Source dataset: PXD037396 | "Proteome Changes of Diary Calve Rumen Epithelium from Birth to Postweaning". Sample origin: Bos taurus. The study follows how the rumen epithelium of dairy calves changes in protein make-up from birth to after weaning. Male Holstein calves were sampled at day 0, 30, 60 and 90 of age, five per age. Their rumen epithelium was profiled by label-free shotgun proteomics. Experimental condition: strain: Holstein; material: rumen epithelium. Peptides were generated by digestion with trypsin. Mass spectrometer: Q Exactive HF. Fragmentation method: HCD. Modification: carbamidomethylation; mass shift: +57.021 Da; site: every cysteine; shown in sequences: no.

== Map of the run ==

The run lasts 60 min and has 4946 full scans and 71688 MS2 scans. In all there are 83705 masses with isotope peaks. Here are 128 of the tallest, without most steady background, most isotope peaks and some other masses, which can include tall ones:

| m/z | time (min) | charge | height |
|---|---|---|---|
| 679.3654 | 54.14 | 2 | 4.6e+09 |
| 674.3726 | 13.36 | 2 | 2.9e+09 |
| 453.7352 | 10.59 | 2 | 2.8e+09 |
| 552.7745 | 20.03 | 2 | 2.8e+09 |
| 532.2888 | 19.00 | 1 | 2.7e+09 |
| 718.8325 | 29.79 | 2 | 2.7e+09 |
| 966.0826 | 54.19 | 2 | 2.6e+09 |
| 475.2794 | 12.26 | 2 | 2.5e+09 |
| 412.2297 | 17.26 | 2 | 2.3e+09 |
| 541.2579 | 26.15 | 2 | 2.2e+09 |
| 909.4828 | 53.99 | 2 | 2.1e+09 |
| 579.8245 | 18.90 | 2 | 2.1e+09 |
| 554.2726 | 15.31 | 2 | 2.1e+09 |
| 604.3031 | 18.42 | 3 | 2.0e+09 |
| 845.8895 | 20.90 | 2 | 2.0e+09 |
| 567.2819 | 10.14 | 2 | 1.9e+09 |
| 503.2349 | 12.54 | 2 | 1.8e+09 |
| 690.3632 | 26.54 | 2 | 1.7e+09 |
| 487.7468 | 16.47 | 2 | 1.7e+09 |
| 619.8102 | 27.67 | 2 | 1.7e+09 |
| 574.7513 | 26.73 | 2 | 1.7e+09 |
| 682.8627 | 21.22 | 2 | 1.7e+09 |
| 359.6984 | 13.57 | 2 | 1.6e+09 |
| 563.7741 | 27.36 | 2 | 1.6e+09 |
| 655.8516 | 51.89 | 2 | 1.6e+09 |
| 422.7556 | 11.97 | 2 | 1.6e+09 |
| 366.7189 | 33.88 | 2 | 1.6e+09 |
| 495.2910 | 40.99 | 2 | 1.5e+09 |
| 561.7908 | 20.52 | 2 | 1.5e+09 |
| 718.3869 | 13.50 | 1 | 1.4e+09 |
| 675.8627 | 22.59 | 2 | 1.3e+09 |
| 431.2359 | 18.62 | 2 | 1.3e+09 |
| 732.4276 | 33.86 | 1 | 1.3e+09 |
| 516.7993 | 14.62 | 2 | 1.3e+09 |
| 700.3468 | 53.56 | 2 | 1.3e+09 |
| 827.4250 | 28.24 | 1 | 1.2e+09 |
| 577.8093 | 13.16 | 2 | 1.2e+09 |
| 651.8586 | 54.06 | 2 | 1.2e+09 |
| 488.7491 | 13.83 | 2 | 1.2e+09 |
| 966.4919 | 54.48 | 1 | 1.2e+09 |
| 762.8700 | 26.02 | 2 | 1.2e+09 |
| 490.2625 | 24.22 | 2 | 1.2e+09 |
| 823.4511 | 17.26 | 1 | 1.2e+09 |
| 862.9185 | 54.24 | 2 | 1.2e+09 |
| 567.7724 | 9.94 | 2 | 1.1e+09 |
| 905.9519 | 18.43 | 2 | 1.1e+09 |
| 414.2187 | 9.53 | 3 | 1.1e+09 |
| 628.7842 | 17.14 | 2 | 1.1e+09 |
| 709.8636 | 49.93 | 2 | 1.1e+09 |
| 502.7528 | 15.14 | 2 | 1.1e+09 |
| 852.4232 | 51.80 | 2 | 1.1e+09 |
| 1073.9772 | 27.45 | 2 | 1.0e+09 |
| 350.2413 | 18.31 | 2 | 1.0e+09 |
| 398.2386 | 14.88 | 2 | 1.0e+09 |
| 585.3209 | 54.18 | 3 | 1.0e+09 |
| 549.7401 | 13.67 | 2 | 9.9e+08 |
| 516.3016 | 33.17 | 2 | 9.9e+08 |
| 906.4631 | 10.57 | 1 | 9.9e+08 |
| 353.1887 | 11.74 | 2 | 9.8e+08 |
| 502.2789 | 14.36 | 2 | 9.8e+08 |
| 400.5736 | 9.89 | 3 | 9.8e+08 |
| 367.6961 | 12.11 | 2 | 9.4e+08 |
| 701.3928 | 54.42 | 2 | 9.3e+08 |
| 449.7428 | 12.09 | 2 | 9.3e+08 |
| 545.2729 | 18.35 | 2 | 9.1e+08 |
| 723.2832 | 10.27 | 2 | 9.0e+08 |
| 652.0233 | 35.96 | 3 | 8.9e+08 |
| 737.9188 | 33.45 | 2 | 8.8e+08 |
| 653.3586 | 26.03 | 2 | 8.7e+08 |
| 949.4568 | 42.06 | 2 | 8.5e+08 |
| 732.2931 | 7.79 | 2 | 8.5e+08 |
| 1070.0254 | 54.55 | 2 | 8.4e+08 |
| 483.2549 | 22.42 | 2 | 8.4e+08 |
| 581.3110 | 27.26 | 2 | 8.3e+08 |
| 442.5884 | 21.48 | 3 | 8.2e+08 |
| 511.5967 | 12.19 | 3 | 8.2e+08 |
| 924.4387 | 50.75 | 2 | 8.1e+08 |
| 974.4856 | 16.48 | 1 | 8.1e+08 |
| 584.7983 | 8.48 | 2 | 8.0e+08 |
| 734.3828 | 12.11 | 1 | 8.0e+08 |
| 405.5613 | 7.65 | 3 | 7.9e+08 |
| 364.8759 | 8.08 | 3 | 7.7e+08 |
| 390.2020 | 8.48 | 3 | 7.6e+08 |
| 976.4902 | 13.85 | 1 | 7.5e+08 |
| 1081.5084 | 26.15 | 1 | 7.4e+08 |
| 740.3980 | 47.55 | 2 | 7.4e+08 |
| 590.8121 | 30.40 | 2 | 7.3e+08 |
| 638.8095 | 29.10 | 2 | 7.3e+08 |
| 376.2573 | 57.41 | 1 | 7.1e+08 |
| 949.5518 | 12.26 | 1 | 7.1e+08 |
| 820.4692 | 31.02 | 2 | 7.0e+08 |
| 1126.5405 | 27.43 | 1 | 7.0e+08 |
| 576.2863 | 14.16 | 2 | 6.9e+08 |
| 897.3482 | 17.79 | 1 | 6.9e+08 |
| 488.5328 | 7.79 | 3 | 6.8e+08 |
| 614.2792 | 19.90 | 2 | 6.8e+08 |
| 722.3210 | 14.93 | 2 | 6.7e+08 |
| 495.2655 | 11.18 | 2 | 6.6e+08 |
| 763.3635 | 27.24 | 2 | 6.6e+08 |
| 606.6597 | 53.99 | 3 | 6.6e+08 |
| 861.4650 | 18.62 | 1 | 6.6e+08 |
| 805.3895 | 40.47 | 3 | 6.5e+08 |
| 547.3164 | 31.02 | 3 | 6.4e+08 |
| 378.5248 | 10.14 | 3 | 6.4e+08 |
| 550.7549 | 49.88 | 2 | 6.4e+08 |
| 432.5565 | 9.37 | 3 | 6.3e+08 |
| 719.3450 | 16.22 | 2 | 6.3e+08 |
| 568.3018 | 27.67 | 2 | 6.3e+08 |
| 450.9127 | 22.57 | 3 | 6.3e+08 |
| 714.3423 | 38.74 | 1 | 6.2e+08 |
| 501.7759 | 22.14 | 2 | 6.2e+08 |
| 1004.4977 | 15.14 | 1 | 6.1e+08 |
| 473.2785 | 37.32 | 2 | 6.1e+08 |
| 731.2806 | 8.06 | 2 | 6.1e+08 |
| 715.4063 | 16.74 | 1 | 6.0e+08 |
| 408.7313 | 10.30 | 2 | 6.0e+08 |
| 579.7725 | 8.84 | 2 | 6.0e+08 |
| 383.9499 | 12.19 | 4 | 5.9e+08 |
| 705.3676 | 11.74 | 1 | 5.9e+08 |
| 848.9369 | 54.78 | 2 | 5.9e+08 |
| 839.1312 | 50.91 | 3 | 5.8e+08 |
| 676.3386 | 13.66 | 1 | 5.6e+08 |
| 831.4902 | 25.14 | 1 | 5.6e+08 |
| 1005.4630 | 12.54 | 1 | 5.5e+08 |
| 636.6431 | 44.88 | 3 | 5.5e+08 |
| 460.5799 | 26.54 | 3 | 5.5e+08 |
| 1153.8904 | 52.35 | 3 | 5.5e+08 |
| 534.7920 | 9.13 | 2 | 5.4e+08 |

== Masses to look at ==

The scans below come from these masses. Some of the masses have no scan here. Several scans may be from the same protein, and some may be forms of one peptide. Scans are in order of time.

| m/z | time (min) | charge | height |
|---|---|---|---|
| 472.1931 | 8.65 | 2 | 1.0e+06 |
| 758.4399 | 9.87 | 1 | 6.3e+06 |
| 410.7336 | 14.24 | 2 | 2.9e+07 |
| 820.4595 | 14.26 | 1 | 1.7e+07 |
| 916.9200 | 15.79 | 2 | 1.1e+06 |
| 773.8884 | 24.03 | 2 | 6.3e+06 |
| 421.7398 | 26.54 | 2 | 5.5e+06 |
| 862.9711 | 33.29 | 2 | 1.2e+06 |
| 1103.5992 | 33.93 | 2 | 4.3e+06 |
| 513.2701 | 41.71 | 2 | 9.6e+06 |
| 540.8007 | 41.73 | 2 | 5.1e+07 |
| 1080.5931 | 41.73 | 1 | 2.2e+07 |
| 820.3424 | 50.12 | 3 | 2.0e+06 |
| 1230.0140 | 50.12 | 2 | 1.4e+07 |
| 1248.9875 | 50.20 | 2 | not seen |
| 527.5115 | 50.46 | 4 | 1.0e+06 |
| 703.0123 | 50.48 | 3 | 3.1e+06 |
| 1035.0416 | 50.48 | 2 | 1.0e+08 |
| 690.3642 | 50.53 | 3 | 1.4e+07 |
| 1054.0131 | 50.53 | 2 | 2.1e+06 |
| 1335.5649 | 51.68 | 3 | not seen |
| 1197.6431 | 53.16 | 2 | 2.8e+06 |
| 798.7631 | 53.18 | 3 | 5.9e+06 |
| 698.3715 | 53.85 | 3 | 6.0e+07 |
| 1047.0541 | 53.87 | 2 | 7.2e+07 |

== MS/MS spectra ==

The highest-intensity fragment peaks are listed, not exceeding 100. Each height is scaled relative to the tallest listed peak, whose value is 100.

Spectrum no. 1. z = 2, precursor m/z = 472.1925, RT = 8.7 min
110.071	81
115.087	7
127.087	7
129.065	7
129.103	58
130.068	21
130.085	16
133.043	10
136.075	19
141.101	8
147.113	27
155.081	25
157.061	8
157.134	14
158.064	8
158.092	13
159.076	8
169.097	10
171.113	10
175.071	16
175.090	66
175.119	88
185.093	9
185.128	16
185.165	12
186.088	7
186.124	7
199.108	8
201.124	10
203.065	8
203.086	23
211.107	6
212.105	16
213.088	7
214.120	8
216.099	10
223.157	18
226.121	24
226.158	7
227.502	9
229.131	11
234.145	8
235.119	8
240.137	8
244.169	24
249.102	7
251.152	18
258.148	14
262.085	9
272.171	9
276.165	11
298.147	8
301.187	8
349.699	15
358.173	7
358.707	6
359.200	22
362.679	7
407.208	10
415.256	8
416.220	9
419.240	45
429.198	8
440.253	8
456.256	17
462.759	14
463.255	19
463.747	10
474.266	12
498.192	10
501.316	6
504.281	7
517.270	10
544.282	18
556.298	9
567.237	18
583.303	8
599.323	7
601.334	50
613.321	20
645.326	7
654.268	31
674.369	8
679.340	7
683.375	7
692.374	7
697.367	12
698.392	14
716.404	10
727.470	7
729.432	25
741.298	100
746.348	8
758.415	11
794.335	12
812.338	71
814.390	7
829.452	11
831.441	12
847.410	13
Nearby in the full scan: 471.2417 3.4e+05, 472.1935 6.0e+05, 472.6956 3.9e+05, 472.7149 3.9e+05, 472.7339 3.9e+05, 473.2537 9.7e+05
Ion assignments:
* 175.119 = y1 +R
* 276.165 = y2 +T
* 407.208 = y3 +M
* 567.237 = y4 +C
* 654.268 = y5 +S
* 741.298 = y6 +S
* 812.338 = y7 +A
* 203.086 = b2 +MA
* 158.092 = y1-NH3
* 794.335 = y7-H2O
* 175.090 = a2
* 133.043 = immonium C(cam)
Possible peptides:
1. MASSCMTR 99%
Protein: Protein NDRG2 (NDRG2, Q3ZBA8)

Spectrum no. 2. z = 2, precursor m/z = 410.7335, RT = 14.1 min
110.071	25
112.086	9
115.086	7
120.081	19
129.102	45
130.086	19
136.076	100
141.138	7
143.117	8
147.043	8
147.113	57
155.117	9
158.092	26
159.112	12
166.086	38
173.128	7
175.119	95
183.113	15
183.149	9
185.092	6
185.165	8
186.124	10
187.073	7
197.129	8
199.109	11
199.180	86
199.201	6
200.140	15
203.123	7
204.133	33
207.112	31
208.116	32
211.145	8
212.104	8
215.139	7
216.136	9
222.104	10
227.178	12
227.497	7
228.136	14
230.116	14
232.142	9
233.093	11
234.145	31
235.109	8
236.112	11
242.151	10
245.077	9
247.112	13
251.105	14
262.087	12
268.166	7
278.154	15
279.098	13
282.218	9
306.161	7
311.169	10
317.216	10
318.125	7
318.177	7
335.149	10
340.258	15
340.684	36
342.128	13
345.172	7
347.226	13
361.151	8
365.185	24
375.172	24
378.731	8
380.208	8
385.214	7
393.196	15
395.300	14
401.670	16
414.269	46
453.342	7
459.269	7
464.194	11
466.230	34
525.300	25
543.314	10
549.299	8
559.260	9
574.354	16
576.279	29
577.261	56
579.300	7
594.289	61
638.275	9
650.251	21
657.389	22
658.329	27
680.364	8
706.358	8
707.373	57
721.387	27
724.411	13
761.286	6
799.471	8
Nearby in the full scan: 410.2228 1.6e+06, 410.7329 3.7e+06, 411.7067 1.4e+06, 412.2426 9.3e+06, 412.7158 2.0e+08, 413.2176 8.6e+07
Ion assignments:
* 147.113 = y1 +K
* 278.154 = y2 +M
* 365.185 = y3 +S
* 466.230 = y4 +T
* 594.289 = y5 +Q
* 707.373 = y6 +L
* 227.178 = b2 +LL
* 543.314 = b5 +QTS
* 129.102 = y1-H2O
* 130.086 = y1-NH3
* 576.279 = y5-H2O
* 577.261 = y5-NH3
* 525.300 = b5-H2O
* 199.180 = a2
Possible peptides:
1. LLQTSMK 99%
Protein: Alpha-2-macroglobulin like 1 (A2ML1, F1MB32)

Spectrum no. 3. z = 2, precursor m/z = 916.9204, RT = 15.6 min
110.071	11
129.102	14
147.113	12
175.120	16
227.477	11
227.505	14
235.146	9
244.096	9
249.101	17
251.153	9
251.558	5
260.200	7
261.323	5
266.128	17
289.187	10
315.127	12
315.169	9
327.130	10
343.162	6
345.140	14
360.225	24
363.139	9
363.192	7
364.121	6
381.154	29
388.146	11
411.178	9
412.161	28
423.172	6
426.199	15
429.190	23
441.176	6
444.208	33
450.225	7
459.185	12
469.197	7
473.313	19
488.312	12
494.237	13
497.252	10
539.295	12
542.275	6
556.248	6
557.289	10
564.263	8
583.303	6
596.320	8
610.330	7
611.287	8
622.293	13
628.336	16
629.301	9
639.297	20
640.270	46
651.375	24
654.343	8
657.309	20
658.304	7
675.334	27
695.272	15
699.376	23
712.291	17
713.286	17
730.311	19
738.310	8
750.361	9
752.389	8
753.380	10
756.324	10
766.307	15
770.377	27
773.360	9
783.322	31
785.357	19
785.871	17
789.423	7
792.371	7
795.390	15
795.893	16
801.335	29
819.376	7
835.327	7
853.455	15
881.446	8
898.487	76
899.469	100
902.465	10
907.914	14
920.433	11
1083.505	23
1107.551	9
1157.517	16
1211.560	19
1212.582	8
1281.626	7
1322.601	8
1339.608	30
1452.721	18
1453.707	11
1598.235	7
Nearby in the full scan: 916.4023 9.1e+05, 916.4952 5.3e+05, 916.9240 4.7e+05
Ion assignments:
* 175.120 = y1 +R
* 564.263 = y4 +CTQ
* 792.371 = y6 +EV
* 920.433 = y7 +Q
* 1083.505 = y8 +Y
* 1211.560 = y9 +Q
* 1339.608 = y10 +Q
* 1452.721 = y11 +L
* 795.390 = y12++ +H
* 244.096 = b2 +NE
* 381.154 = b3 +H
* 494.237 = b4 +L
* 622.293 = b5 +Q
* 750.361 = b6 +Q
* 1322.601 = y10-NH3
* 363.139 = b3-H2O
* 364.121 = b3-NH3
* 907.914 = precursor-H2O++
* 110.071 = immonium H
* 795.893 = y12++ M+1
Possible peptides:
1. NEHLQQYQEVCTQR 99%
Protein: peptidylprolyl isomerase (FKBP15, A0AAA9TG77)

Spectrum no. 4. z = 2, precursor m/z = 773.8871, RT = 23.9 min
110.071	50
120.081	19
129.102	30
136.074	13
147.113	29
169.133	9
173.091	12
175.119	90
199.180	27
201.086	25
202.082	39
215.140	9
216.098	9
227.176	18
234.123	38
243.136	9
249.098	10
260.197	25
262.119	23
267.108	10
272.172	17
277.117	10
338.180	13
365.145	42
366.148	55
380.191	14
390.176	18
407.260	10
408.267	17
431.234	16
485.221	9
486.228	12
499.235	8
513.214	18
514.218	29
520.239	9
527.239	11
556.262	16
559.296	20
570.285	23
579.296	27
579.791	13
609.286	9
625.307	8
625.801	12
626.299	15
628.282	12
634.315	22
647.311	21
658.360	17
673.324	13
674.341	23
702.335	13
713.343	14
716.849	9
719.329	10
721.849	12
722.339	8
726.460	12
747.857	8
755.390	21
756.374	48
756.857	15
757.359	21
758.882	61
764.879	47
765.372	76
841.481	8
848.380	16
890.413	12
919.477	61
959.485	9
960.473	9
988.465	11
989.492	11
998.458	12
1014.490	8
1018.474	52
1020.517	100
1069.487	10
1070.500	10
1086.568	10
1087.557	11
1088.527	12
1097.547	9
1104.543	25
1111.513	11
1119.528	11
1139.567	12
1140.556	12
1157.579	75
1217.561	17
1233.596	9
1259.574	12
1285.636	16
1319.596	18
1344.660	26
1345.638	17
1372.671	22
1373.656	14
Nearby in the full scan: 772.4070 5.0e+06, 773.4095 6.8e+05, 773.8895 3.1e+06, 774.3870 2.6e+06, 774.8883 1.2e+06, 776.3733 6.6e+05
Ion assignments:
* 175.119 = y1 +R
* 431.234 = y4 +AAN
* 559.296 = y5 +Q
* 658.360 = y6 +V
* 919.477 = y8 +FN
* 1020.517 = y9 +T
* 1157.579 = y10 +H
* 579.296 = y10++
* 1285.636 = y11 +Q
* 716.849 = y12++ +F
* 262.119 = b2 +NF
* 390.176 = b3 +Q
* 527.239 = b4 +H
* 628.282 = b5 +T
* 988.465 = b8 +FNV
* 755.390 = y7-NH3
* 1139.567 = y10-H2O
* 1140.556 = y10-NH3
* 570.285 = y10-H2O++
* 634.315 = y11-H2O++
* 486.228 = b8-NH3++
* 234.123 = a2
* 960.473 = a8
* 764.879 = precursor-H2O++
* 765.372 = precursor-NH3++
* 110.071 = immonium H
* 120.081 = immonium F
Possible peptides:
1. NFQHTFNVQAANR 90%
Protein: Alpha-2-macroglobulin like 1 (A2ML1, F1MB32)

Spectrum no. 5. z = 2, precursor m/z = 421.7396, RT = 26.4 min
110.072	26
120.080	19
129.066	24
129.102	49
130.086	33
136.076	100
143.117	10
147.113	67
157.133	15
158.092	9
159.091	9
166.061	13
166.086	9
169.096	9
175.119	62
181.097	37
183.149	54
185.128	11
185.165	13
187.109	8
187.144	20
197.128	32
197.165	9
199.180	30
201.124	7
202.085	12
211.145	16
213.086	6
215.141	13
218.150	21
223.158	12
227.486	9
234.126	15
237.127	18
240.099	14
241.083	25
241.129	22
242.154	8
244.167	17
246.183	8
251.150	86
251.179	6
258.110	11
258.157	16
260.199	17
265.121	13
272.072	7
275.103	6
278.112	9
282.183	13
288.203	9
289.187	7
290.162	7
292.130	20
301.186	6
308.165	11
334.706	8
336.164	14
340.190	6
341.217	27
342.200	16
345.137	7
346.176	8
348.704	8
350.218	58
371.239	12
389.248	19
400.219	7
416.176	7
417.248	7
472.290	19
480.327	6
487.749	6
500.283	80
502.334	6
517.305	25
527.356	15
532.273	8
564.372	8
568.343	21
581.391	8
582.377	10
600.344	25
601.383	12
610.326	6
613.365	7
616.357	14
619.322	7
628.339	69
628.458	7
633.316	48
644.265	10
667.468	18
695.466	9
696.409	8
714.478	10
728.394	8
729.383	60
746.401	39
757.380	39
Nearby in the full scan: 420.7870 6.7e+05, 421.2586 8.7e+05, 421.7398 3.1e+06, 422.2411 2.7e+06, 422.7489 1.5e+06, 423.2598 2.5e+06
Ion assignments:
* 175.119 = y1 +R
* 288.203 = y2 +L
* 389.248 = y3 +T
* 600.344 = y5 +PN
* 340.190 = b3 +(+42.01)-SIP
* 158.092 = y1-NH3
* 371.239 = y3-H2O
* 696.409 = y6-NH3
* 348.704 = y6-NH3++
* 215.141 = a2
Possible peptides:
1. (+42.01)-SIPNTLR 85%
Protein: Sulfotransferase (SULT1C4, Q32KT1)

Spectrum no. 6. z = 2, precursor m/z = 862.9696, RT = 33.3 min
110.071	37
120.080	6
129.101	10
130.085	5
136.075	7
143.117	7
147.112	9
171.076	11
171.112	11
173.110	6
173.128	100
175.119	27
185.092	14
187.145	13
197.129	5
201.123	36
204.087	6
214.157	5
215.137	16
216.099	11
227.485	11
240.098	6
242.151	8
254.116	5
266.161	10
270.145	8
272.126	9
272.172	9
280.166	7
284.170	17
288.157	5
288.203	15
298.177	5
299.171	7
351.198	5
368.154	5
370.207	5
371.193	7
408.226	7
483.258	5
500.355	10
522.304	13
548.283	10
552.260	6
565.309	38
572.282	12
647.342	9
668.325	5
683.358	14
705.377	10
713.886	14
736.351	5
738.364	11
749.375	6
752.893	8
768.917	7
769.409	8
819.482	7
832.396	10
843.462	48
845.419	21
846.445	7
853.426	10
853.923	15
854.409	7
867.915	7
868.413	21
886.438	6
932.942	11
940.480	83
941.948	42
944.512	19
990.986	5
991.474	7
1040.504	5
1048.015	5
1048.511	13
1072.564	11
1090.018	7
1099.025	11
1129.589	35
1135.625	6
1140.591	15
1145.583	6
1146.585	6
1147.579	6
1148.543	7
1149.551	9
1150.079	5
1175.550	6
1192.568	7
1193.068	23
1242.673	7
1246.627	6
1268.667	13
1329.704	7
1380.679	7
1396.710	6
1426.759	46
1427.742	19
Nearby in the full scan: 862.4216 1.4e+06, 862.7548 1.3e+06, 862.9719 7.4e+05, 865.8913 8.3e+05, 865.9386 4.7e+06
Ion assignments:
* 175.119 = y1 +R
* 647.342 = y7
* 843.462 = y9 +PV
* 944.512 = y10 +T
* 1072.564 = y11 +Q
* 1129.589 = y12 +G
* 565.309 = y12++
* 1242.673 = y13 +L
* 1329.704 = y14 +S
* 1426.759 = y15 +P
* 713.886 = y15++
* 171.112 = b2 +GL
* 299.171 = b3 +Q
* 483.258 = b5 +PS
* 705.377 = y15-NH3++
* 768.917 = y16-H2O++
* 769.409 = y16-NH3++
* 143.117 = a2
* 280.166 = internal-PSL-H2O
* 298.177 = internal-PSL
Possible peptides:
1. GLQPSLGQTPVTGAVSGR 99%
Protein: 2-(3-amino-3-carboxypropyl)histidine synthase subunit 2 (DPH2, Q08DM2)

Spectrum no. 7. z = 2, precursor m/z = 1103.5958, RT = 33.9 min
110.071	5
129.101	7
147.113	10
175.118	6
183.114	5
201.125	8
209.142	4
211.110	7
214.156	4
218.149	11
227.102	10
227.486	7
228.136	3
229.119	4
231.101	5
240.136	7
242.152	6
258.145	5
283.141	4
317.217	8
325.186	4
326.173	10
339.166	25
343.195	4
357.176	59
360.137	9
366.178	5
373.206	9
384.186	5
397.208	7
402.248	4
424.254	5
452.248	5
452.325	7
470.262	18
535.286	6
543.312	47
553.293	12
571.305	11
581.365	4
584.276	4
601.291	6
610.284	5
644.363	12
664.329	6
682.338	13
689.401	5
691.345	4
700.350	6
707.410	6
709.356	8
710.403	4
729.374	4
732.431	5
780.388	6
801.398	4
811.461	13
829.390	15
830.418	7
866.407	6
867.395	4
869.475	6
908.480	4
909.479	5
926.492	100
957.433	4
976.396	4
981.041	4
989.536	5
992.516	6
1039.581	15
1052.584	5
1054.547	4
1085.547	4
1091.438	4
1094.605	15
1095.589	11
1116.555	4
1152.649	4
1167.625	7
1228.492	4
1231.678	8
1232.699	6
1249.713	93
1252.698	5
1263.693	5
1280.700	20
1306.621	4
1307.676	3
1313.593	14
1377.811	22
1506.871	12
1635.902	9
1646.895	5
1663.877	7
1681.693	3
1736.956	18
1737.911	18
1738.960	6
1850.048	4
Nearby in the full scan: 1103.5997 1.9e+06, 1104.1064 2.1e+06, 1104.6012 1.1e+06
Ion assignments:
* 147.113 = y1 +K
* 218.149 = y2 +A
* 317.217 = y3 +V
* 543.312 = y5 +PE
* 644.363 = y6 +T
* 926.492 = y9 +PGQ
* 1039.581 = y10 +L
* 1152.649 = y11 +L
* 1249.713 = y12 +P
* 1377.811 = y13 +K
* 689.401 = y13++
* 1506.871 = y14 +E
* 1635.902 = y15 +E
* 1736.956 = y16 +T
* 1850.048 = y17 +I
* 989.536 = y18++ +Q
* 229.119 = b2 +EV
* 357.176 = b3 +Q
* 470.262 = b4 +I
* 571.305 = b5 +T
* 700.350 = b6 +E
* 829.390 = b7 +E
* 1054.547 = b9 +KP
* 1167.625 = b10 +L
* 1280.700 = b11 +L
* 1663.877 = b15
* 129.101 = y1-H2O
* 908.480 = y9-H2O
* 909.479 = y9-NH3
* 1232.699 = y12-NH3
* 981.041 = y18-NH3++
* 211.110 = b2-H2O
* 339.166 = b3-H2O
* 452.248 = b4-H2O
* 553.293 = b5-H2O
* 682.338 = b6-H2O
* 1263.693 = b11-NH3
* 1646.895 = b15-NH3
* 201.125 = a2
* 801.398 = a7
* 1094.605 = precursor-H2O++
* 227.102 = internal-PE
* 228.136 = internal-VQ
* 240.136 = internal-EK-H2O
* 258.145 = internal-EK
* 283.141 = internal-PGQ
* 325.186 = internal-QIT-H2O
* 326.173 = internal-PEV
* 343.195 = internal-QIT
* 360.137 = internal-TEE
* 384.186 = internal-PGQT
* 397.208 = internal-PEVA
* 452.325 = internal-KPLL
* 610.284 = internal-PGQTPE
Possible peptides:
1. EVQITEEKPLLPGQTPEVAK 99%
Protein: Protein NDRG2 (NDRG2, Q3ZBA8)

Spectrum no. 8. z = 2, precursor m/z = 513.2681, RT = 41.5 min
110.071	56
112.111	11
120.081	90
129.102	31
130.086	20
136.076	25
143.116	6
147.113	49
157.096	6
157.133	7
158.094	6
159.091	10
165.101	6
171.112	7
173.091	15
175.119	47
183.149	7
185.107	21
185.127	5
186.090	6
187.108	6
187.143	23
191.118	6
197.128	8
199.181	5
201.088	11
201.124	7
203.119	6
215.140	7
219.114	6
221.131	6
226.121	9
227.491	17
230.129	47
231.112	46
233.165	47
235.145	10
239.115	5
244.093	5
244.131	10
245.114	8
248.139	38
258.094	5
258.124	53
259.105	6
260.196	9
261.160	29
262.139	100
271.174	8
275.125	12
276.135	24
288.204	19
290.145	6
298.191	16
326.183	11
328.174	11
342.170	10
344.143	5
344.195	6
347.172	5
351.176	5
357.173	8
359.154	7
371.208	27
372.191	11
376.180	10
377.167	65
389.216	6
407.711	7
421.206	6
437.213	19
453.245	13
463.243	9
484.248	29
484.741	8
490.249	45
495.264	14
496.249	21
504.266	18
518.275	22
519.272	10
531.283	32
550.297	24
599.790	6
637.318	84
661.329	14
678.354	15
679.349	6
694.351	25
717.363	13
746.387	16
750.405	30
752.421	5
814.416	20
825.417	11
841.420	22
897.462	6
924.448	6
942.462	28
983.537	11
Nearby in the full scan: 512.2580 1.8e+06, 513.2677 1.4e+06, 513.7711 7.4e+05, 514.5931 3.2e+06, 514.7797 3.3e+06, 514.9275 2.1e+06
Ion assignments:
* 147.113 = y1 +K
* 262.139 = y2 +D
* 377.167 = y3 +D
* 490.249 = y4 +I
* 637.318 = y5 +F
* 750.405 = y6 +I
* 897.462 = y7 +F
* 276.135 = b2 +QF
* 389.216 = b3 +I
* 129.102 = y1-H2O
* 130.086 = y1-NH3
* 244.131 = y2-H2O
* 245.114 = y2-NH3
* 359.154 = y3-H2O
* 258.124 = b2-H2O
* 259.105 = b2-NH3
* 371.208 = b3-H2O
* 372.191 = b3-NH3
* 518.275 = b4-H2O
* 746.387 = b6-H2O
* 248.139 = a2
* 504.266 = precursor-H2O++
* 344.143 = internal-IDD
* 120.081 = immonium F
Possible peptides:
1. QFIFIDDK 99%
Protein: Alpha-2-macroglobulin like 1 (A2ML1, F1MB32)

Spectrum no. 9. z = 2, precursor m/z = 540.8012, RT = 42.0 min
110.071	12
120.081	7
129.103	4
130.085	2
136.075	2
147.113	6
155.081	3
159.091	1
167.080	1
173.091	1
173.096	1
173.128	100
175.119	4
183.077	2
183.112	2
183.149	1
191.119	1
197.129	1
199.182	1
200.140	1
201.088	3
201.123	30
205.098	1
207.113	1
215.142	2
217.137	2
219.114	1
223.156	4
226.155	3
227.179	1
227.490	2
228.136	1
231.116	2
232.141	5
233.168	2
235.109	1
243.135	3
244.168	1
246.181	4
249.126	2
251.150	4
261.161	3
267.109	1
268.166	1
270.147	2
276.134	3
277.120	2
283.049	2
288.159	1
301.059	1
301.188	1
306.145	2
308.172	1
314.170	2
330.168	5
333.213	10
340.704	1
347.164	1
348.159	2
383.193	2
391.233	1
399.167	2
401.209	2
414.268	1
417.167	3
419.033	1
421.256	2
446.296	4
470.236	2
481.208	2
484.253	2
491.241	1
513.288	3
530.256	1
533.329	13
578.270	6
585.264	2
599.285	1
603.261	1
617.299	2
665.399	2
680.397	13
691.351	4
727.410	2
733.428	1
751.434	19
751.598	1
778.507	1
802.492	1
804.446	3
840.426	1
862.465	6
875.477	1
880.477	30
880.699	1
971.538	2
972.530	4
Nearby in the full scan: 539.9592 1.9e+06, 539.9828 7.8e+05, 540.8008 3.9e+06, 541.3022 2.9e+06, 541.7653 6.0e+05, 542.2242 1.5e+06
Ion assignments:
* 147.113 = y1 +K
* 246.181 = y2 +V
* 333.213 = y3 +S
* 446.296 = y4 +L
* 533.329 = y5 +S
* 680.397 = y6 +F
* 340.704 = y6++
* 751.434 = y7 +A
* 880.477 = y8 +E
* 201.123 = b2 +SL
* 330.168 = b3 +E
* 129.103 = y1-H2O
* 130.085 = y1-NH3
* 733.428 = y7-H2O
* 862.465 = y8-H2O
* 183.112 = b2-H2O
* 383.193 = b4-H2O
* 530.256 = b5-H2O
* 173.128 = a2
* 173.091 = internal-EA-CO
* 183.077 = internal-EA-H2O
* 191.119 = internal-AF-CO
* 201.088 = internal-EA
* 207.113 = internal-FS-CO
* 219.114 = internal-AF
* 235.109 = internal-FS
* 243.135 = internal-LE
* 306.145 = internal-AFS
* 314.170 = internal-LEA
* 120.081 = immonium F
Possible peptides:
1. SLEAFSLSVK 99%
Protein: Alpha-2-macroglobulin like 1 (A2ML1, F1MB32)

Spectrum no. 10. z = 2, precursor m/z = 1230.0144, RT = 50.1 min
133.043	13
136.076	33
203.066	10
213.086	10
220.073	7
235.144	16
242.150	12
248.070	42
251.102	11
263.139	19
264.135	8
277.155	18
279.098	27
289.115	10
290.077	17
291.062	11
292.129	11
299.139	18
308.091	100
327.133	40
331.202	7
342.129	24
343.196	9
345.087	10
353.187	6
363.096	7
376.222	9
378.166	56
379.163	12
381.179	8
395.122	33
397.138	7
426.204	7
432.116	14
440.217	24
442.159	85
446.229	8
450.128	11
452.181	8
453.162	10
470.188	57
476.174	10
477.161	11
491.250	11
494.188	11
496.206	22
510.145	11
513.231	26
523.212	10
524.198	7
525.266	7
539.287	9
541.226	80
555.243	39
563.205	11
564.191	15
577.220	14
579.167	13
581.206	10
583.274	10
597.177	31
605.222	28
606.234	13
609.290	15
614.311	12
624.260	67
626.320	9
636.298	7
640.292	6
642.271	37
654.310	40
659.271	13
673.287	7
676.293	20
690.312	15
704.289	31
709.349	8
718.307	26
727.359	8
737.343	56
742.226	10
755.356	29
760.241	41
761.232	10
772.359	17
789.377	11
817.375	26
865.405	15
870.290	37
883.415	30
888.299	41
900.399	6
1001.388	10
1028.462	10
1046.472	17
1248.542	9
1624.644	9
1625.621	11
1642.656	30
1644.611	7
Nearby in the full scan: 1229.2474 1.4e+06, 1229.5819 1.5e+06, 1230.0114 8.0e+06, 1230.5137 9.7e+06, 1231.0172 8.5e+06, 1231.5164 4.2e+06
Ion assignments:
* 308.091 = y2 +CE
* 395.122 = y3 +S
* 510.145 = y4 +D
* 597.177 = y5 +S
* 760.241 = y6 +Y
* 888.299 = y7 +Q
* 1001.388 = y8 +I
* 1642.656 = y14
* 263.139 = b2 +VY
* 378.166 = b3 +D
* 541.226 = b4 +Y
* 704.289 = b5 +Y
* 817.375 = b6 +L
* 290.077 = y2-H2O
* 579.167 = y5-H2O
* 742.226 = y6-H2O
* 870.290 = y7-H2O
* 1624.644 = y14-H2O
* 1625.621 = y14-NH3
* 523.212 = b4-H2O
* 235.144 = a2
* 513.231 = a4
* 676.293 = a5
* 789.377 = a6
* 342.129 = internal-PDE
* 343.196 = internal-TIQ
* 345.087 = internal-DSC-H2O
* 363.096 = internal-DSC
* 440.217 = internal-YYL
* 442.159 = internal-YDY
* 450.128 = internal-SDSC
* 453.162 = internal-YSDS
* 470.188 = internal-PDEQ
* 494.188 = internal-QYSD
* 555.243 = internal-DYYL
* 605.222 = internal-YDYY
* 642.271 = internal-PDEQAT
* 133.043 = immonium C(cam)
* 136.076 = immonium Y
Possible peptides:
1. VYDYYLPDEQATIQYSDSCE 99%
Protein: Alpha-2-macroglobulin like 1 (A2ML1, F1MB32)

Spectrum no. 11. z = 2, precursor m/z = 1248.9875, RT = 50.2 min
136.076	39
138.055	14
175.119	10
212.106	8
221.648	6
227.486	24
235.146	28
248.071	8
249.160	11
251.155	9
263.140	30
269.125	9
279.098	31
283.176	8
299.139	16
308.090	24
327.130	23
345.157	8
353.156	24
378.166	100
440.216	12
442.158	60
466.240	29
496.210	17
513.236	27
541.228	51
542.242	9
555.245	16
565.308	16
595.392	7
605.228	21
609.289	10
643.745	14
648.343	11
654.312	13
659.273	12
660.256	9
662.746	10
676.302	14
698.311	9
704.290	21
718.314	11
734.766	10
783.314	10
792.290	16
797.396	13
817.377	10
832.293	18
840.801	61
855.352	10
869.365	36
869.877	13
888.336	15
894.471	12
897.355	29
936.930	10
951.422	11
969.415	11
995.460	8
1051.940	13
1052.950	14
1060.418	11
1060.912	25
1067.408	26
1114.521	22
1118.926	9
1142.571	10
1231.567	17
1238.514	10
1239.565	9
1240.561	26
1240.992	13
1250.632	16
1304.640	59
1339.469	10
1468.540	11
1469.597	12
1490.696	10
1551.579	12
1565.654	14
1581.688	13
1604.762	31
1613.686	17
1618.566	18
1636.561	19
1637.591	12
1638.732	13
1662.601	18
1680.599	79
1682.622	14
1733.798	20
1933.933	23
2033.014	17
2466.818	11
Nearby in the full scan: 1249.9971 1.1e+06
Ion assignments:
* 308.090 = y2 +CE
* 1339.469 = y11
* 1468.540 = y12 +E
* 1680.599 = y14 +PD
* 263.140 = b2 +VY
* 378.166 = b3 +D
* 541.228 = b4 +Y
* 704.290 = b5 +Y
* 817.377 = b6 +L
* 1662.601 = y14-H2O
* 235.146 = a2
* 513.236 = a4
* 676.302 = a5
* 440.216 = internal-YYL
* 442.158 = internal-YDY
* 555.245 = internal-DYYL
* 605.228 = internal-YDYY
* 136.076 = immonium Y
Possible peptides:
1. VYDYYLPDEQATIQYSDSCE and a calcium ion in place of two protons (+37.947 Da), position not fixed by the fragments 40%
Protein: Alpha-2-macroglobulin like 1 (A2ML1, F1MB32), if the peptide is right

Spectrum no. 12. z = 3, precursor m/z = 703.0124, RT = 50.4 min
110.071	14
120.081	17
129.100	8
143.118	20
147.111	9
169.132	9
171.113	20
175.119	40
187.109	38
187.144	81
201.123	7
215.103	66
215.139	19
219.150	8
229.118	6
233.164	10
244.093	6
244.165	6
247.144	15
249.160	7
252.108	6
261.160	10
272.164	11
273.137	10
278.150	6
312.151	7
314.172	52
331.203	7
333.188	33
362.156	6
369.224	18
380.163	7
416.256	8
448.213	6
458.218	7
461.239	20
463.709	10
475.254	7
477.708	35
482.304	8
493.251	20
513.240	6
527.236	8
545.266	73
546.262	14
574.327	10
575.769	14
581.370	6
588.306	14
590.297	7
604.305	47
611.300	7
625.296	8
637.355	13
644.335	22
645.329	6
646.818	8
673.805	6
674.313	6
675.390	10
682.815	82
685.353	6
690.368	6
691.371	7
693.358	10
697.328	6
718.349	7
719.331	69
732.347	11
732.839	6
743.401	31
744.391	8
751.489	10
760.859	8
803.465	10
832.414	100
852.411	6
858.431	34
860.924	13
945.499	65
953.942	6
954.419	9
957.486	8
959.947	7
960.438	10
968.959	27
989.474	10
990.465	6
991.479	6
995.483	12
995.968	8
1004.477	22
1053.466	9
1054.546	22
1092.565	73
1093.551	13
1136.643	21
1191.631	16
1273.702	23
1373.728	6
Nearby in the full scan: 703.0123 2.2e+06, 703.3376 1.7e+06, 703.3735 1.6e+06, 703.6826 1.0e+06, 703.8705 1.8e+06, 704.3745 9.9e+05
Ion assignments:
* 175.119 = y1 +R
* 333.188 = y3 +SA
* 448.213 = y4 +D
* 545.266 = y5 +P
* 273.137 = y5++
* 644.335 = y6 +V
* 743.401 = y7 +V
* 858.431 = y8 +D
* 957.486 = y9 +V
* 1054.546 = y10 +P
* 760.859 = y14++
* 860.924 = y16++ +SI
* 968.959 = y18++ +SE
* 1004.477 = y19++ +A
* 171.113 = b2 +VA
* 954.419 = b9
* 1053.466 = b10 +V
* 852.411 = y16-NH3++
* 959.947 = y18-H2O++
* 960.438 = y18-NH3++
* 995.483 = y19-H2O++
* 995.968 = y19-NH3++
* 143.118 = a2
* 697.328 = precursor-NH3+++
* 314.172 = internal-VDV
Possible peptides:
1. VASESISLEVPVDVVPDSAR plus a calcium ion in place of two protons (+37.947 Da), site not determined 90%
Protein: Alpha-2-macroglobulin like 1 (A2ML1, F1MB32)

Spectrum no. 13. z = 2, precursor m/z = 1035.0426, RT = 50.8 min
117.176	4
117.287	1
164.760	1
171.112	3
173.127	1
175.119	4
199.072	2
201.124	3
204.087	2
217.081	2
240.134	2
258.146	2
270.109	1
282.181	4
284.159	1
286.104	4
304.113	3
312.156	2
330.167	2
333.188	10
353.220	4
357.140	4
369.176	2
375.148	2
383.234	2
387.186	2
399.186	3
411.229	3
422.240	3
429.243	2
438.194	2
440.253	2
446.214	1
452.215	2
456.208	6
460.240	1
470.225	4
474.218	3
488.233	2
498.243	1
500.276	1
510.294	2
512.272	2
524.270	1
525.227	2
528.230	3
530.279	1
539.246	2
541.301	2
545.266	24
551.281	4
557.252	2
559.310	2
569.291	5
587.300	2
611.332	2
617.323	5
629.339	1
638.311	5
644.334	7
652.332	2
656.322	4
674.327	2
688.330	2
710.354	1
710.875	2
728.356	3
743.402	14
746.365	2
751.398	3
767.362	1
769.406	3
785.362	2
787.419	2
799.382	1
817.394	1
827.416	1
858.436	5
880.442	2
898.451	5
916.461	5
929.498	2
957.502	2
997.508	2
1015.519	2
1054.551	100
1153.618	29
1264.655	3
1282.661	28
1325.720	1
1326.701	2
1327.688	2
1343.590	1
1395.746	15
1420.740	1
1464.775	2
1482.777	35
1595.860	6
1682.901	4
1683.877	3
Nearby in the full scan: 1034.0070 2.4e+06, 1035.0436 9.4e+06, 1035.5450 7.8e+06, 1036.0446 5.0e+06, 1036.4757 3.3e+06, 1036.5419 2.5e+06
Compared with scan 12, this peptide measures about 37.94 Da lighter. The peaks in common include scan 12's y1, y3, y5, y6, y7, y8, y9 and y10. Shifted by that mass: scan 12's b9 to 916.461, b10 to 1015.519.
Ion assignments:
* 175.119 = y1 +R
* 333.188 = y3 +SA
* 545.266 = y5 +PD
* 644.334 = y6 +V
* 743.402 = y7 +V
* 858.436 = y8 +D
* 957.502 = y9 +V
* 1054.551 = y10 +P
* 1153.618 = y11 +V
* 1282.661 = y12 +E
* 1395.746 = y13 +L
* 1482.777 = y14 +S
* 1595.860 = y15 +I
* 1682.901 = y16 +S
* 171.112 = b2 +VA
* 258.146 = b3 +S
* 387.186 = b4 +E
* 474.218 = b5 +S
* 587.300 = b6 +I
* 674.327 = b7 +S
* 787.419 = b8 +L
* 916.461 = b9 +E
* 1015.519 = b10 +V
* 1264.655 = y12-H2O
* 1464.775 = y14-H2O
* 240.134 = b3-H2O
* 369.176 = b4-H2O
* 456.208 = b5-H2O
* 569.291 = b6-H2O
* 656.322 = b7-H2O
* 769.406 = b8-H2O
* 898.451 = b9-H2O
* 997.508 = b10-H2O
* 559.310 = a6
* 173.127 = internal-SI-CO
* 199.072 = internal-SE-H2O
* 201.124 = internal-SI
* 217.081 = internal-SE
* 286.104 = internal-SES-H2O
* 304.113 = internal-SES
* 312.156 = internal-PVD
* 330.167 = internal-ESI
* 375.148 = internal-ASES
* 399.186 = internal-VPDS
* 510.294 = internal-PVDVV
Possible peptides:
1. VASESISLEVPVDVVPDSAR 99%
Protein: Alpha-2-macroglobulin like 1 (A2ML1, F1MB32)

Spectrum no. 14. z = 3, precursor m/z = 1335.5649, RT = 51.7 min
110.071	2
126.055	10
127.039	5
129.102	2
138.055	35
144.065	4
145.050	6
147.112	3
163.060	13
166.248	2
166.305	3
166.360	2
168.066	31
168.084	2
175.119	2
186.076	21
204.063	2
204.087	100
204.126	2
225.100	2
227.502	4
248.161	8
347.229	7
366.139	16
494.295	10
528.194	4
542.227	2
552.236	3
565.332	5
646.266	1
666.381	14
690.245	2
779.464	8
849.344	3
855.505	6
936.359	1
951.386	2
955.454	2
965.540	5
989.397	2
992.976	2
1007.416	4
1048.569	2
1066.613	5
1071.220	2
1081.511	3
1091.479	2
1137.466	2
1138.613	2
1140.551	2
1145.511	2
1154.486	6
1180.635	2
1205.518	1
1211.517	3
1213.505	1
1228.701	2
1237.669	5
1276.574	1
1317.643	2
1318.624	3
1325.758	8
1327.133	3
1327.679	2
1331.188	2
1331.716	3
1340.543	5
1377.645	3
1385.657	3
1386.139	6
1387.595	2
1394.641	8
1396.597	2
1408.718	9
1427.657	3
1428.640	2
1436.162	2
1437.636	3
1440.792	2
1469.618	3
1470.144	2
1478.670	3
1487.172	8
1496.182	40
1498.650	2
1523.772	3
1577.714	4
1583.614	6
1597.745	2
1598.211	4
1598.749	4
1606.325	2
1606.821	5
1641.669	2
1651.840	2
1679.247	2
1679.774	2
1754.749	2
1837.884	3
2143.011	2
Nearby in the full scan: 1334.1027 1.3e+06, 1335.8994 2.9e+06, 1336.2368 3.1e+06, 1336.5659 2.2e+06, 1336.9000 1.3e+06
Ion assignments:
* 147.112 = y1 +K
* 248.161 = y2 +T
* 347.229 = y3 +V
* 494.295 = y4 +F
* 565.332 = y5 +A
* 666.381 = y6 +T
* 779.464 = y7 +L
* 965.540 = y8 +W
* 1066.613 = y9 +T
* 1180.635 = y10 +N
* 1237.669 = y11 +G
* 1408.718 = y13 +GN
* 1523.772 = y14 +D
* 1651.840 = y15 +Q
* 1837.884 = y17 +GE
* 992.976 = y18++ +F
* 2143.011 = y20 +SA
* 225.100 = b2 +HS
* 646.266 = b6
* 951.386 = b9 +SAF
* 1137.466 = b11 +GE
* 129.102 = y1-H2O
* 1048.569 = y9-H2O
* 138.055 = HexNAc fragment oxonium
* 144.065 = HexNAc fragment oxonium
* 168.066 = HexNAc-2H2O oxonium
* 186.076 = HexNAc-H2O oxonium
* 204.087 = HexNAc oxonium
* 366.139 = HexHexNAc oxonium
* 528.194 = Hex2HexNAc oxonium
* 1394.641 = Y0++
* 1496.182 = Y1++
* 110.071 = immonium H
Possible peptides:
1. HSN(+1216.42)GSYSAFGEQDGNGNTWLTAFVTK 90%
Protein: Alpha-2-macroglobulin like 1 (A2ML1, F1MB32)

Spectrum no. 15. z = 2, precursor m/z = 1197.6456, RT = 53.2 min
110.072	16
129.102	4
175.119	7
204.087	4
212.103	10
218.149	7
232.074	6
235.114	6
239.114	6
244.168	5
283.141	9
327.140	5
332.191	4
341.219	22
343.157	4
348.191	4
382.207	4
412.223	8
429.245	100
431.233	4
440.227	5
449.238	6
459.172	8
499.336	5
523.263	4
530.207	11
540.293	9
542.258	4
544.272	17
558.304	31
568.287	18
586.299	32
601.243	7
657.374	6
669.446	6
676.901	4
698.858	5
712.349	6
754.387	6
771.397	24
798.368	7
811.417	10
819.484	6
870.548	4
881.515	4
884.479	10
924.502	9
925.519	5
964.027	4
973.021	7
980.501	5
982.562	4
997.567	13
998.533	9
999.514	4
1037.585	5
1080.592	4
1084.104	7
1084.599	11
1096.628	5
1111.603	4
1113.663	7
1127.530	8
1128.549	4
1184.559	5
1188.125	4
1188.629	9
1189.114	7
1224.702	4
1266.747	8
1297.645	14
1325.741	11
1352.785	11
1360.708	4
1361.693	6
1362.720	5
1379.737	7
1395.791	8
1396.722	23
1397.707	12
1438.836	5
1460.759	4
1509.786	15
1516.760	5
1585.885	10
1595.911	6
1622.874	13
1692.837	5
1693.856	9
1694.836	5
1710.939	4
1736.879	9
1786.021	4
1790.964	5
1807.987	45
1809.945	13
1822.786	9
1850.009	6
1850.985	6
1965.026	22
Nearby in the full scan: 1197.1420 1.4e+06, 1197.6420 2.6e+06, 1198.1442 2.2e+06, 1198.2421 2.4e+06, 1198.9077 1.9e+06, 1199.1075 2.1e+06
Ion assignments:
* 218.149 = y2 +AK
* 332.191 = y3 +N
* 429.245 = y4 +P
* 544.272 = y5 +D
* 771.397 = y7 +NI
* 884.479 = y8 +I
* 997.567 = y9 +L
* 1096.628 = y10 +V
* 1266.747 = y12 +GL
* 1395.791 = y13 +E
* 1595.911 = y15 +TV
* 1710.939 = y16 +D
* 1807.987 = y17 +P
* 973.021 = y18++ +H
* 348.191 = b3 +YAL
* 449.238 = b4 +T
* 586.299 = b5 +H
* 798.368 = b7 +PD
* 1127.530 = b10 +TVE
* 1184.559 = b11 +G
* 1297.645 = b12 +L
* 1396.722 = b13 +V
* 698.858 = b13++
* 1509.786 = b14 +L
* 1622.874 = b15 +I
* 1850.009 = b17 +NI
* 925.519 = b17++
* 1965.026 = b18 +D
* 129.102 = y1-H2O
* 412.223 = y4-NH3
* 754.387 = y7-NH3
* 1790.964 = y17-NH3
* 964.027 = y18-H2O++
* 431.233 = b4-H2O
* 568.287 = b5-H2O
* 980.501 = b9-H2O
* 558.304 = a5
* 1188.125 = precursor-H2O++
* 1188.629 = precursor-NH3++
* 212.103 = internal-PN
* 239.114 = internal-TH
* 283.141 = internal-PNA
* 341.219 = internal-LIN
* 110.072 = immonium H
Possible peptides:
1. YALTHPDTVEGLVLINIDPNAK selected as M+1 99%
Protein: Protein NDRG2 (NDRG2, Q3ZBA8)

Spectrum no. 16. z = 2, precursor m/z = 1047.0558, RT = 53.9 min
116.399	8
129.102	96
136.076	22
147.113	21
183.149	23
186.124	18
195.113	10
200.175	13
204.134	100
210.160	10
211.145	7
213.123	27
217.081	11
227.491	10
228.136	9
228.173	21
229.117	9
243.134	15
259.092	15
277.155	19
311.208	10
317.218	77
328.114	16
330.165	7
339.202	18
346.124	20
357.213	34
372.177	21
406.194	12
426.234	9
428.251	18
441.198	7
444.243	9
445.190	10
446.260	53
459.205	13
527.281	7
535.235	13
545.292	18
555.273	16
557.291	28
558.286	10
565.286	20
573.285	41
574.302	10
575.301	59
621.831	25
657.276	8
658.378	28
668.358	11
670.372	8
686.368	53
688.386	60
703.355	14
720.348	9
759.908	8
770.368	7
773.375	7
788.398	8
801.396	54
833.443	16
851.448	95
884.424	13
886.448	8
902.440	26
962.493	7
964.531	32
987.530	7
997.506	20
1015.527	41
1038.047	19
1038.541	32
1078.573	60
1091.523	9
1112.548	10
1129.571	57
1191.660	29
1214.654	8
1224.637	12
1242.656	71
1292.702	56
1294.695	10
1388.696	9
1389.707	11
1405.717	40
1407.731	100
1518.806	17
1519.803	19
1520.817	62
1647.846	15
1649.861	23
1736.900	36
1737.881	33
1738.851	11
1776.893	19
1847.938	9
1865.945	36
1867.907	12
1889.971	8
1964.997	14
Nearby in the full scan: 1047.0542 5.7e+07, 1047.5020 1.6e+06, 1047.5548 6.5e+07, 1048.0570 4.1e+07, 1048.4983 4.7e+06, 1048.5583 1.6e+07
Ion assignments:
* 147.113 = y1 +K
* 204.134 = y2 +G
* 317.218 = y3 +L
* 446.260 = y4 +E
* 575.301 = y5 +E
* 688.386 = y6 +L
* 851.448 = y7 +Y
* 964.531 = y8 +I
* 1078.573 = y9 +N
* 1191.660 = y10 +L
* 1292.702 = y11 +T
* 1407.731 = y12 +D
* 1520.817 = y13 +I
* 1649.861 = y14 +E
* 1736.900 = y15 +S
* 1865.945 = y16 +E
* 1964.997 = y17 +V
* 228.173 = b2 +KV
* 357.213 = b3 +E
* 444.243 = b4 +S
* 573.285 = b5 +E
* 686.368 = b6 +I
* 801.396 = b7 +D
* 902.440 = b8 +T
* 1015.527 = b9 +L
* 1129.571 = b10 +N
* 565.286 = b10++
* 1242.656 = b11 +I
* 621.831 = b11++
* 1405.717 = b12 +Y
* 703.355 = b12++
* 1518.806 = b13 +L
* 759.908 = b13++
* 1647.846 = b14 +E
* 1776.893 = b15 +E
* 1889.971 = b16 +L
* 129.102 = y1-H2O
* 186.124 = y2-H2O
* 428.251 = y4-H2O
* 557.291 = y5-H2O
* 670.372 = y6-H2O
* 833.443 = y7-H2O
* 1847.938 = y16-H2O
* 210.160 = b2-H2O
* 211.145 = b2-NH3
* 339.202 = b3-H2O
* 426.234 = b4-H2O
* 555.273 = b5-H2O
* 668.358 = b6-H2O
* 1112.548 = b10-NH3
* 1224.637 = b11-H2O
* 1388.696 = b12-NH3
* 200.175 = a2
* 545.292 = a5
* 658.378 = a6
* 987.530 = a9
* 1214.654 = a11
* 1038.047 = precursor-H2O++
* 1038.541 = precursor-NH3++
* 217.081 = internal-ES
* 229.117 = internal-VE
* 243.134 = internal-EI
* 259.092 = internal-EE
* 277.155 = internal-IY
* 328.114 = internal-ESE-H2O
* 330.165 = internal-SEI
* 346.124 = internal-ESE
* 372.177 = internal-LEE
* 406.194 = internal-YLE
* 445.190 = internal-VESE
* 459.205 = internal-ESEI
* 535.235 = internal-YLEE
* 136.076 = immonium Y
* 1389.707 = b12-NH3 M+1
* 1519.803 = b13 M+1
Possible peptides:
1. KVESEIDTLNIYLEELGK 99%
Protein: Alpha-2-macroglobulin like 1 (A2ML1, F1MB32)

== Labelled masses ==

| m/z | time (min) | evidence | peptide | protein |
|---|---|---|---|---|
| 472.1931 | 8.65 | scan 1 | MASSCMTR | NDRG2 |
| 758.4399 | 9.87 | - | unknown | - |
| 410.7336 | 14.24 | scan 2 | LLQTSMK | A2ML1 |
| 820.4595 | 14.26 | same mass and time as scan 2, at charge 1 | LLQTSMK | A2ML1 |
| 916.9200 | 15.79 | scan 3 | NEHLQQYQEVCTQR | FKBP15 |
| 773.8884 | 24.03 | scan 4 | NFQHTFNVQAANR | A2ML1 |
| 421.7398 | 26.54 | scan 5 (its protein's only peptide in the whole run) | (+42.01)-SIPNTLR | SULT1C4 (rests on one peptide) |
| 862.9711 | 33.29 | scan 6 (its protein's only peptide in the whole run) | GLQPSLGQTPVTGAVSGR | DPH2 (rests on one peptide) |
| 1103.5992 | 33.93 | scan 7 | EVQITEEKPLLPGQTPEVAK | NDRG2 |
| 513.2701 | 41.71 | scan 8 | QFIFIDDK | A2ML1 |
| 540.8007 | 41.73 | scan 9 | SLEAFSLSVK | A2ML1 |
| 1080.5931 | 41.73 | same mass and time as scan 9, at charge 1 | SLEAFSLSVK | A2ML1 |
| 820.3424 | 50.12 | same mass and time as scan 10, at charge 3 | VYDYYLPDEQATIQYSDSCE | A2ML1 |
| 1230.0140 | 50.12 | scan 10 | VYDYYLPDEQATIQYSDSCE | A2ML1 |
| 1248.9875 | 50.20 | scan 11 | VYDYYLPDEQATIQYSDSCE with a calcium ion in place of two protons (+37.947 Da); the site is not settled (only a guess) | A2ML1, if the peptide is right |
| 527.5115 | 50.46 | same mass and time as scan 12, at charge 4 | VASESISLEVPVDVVPDSAR with a calcium ion in place of two protons (+37.947 Da) (unlocalised) | A2ML1 |
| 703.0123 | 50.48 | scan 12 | VASESISLEVPVDVVPDSAR plus a calcium ion in place of two protons (+37.947 Da), site not determined | A2ML1 |
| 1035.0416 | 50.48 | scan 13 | VASESISLEVPVDVVPDSAR | A2ML1 |
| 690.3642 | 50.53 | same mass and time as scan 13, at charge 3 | VASESISLEVPVDVVPDSAR | A2ML1 |
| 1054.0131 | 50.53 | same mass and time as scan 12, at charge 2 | VASESISLEVPVDVVPDSAR + a calcium ion in place of two protons (+37.947 Da) (site open) | A2ML1 |
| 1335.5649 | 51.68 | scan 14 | HSN(+1216.42)GSYSAFGEQDGNGNTWLTAFVTK | A2ML1 |
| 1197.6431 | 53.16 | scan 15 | YALTHPDTVEGLVLINIDPNAK selected as M+1 | NDRG2 |
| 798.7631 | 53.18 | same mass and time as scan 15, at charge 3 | YALTHPDTVEGLVLINIDPNAK selected as M+1 | NDRG2 |
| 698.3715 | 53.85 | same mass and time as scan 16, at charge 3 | KVESEIDTLNIYLEELGK | A2ML1 |
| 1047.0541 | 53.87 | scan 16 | KVESEIDTLNIYLEELGK | A2ML1 |

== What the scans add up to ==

- Scans 1, 7 and 15: 3 peptides of Protein NDRG2 (NDRG2, Q3ZBA8). These scans cover residues 6-25, 141-162 and 303-310 of its 357 residues.
- Scans 2, 4, 8, 9, 10, 12, 13, 14 and 16: 8 peptides of Alpha-2-macroglobulin like 1 (A2ML1, F1MB32). These scans cover residues 928-947, 1022-1047, 1054-1061, 1086-1092, 1275-1287, 1327-1336, 1397-1414 and 1439-1458 of its 1458 residues. Scan 11 may belong here too.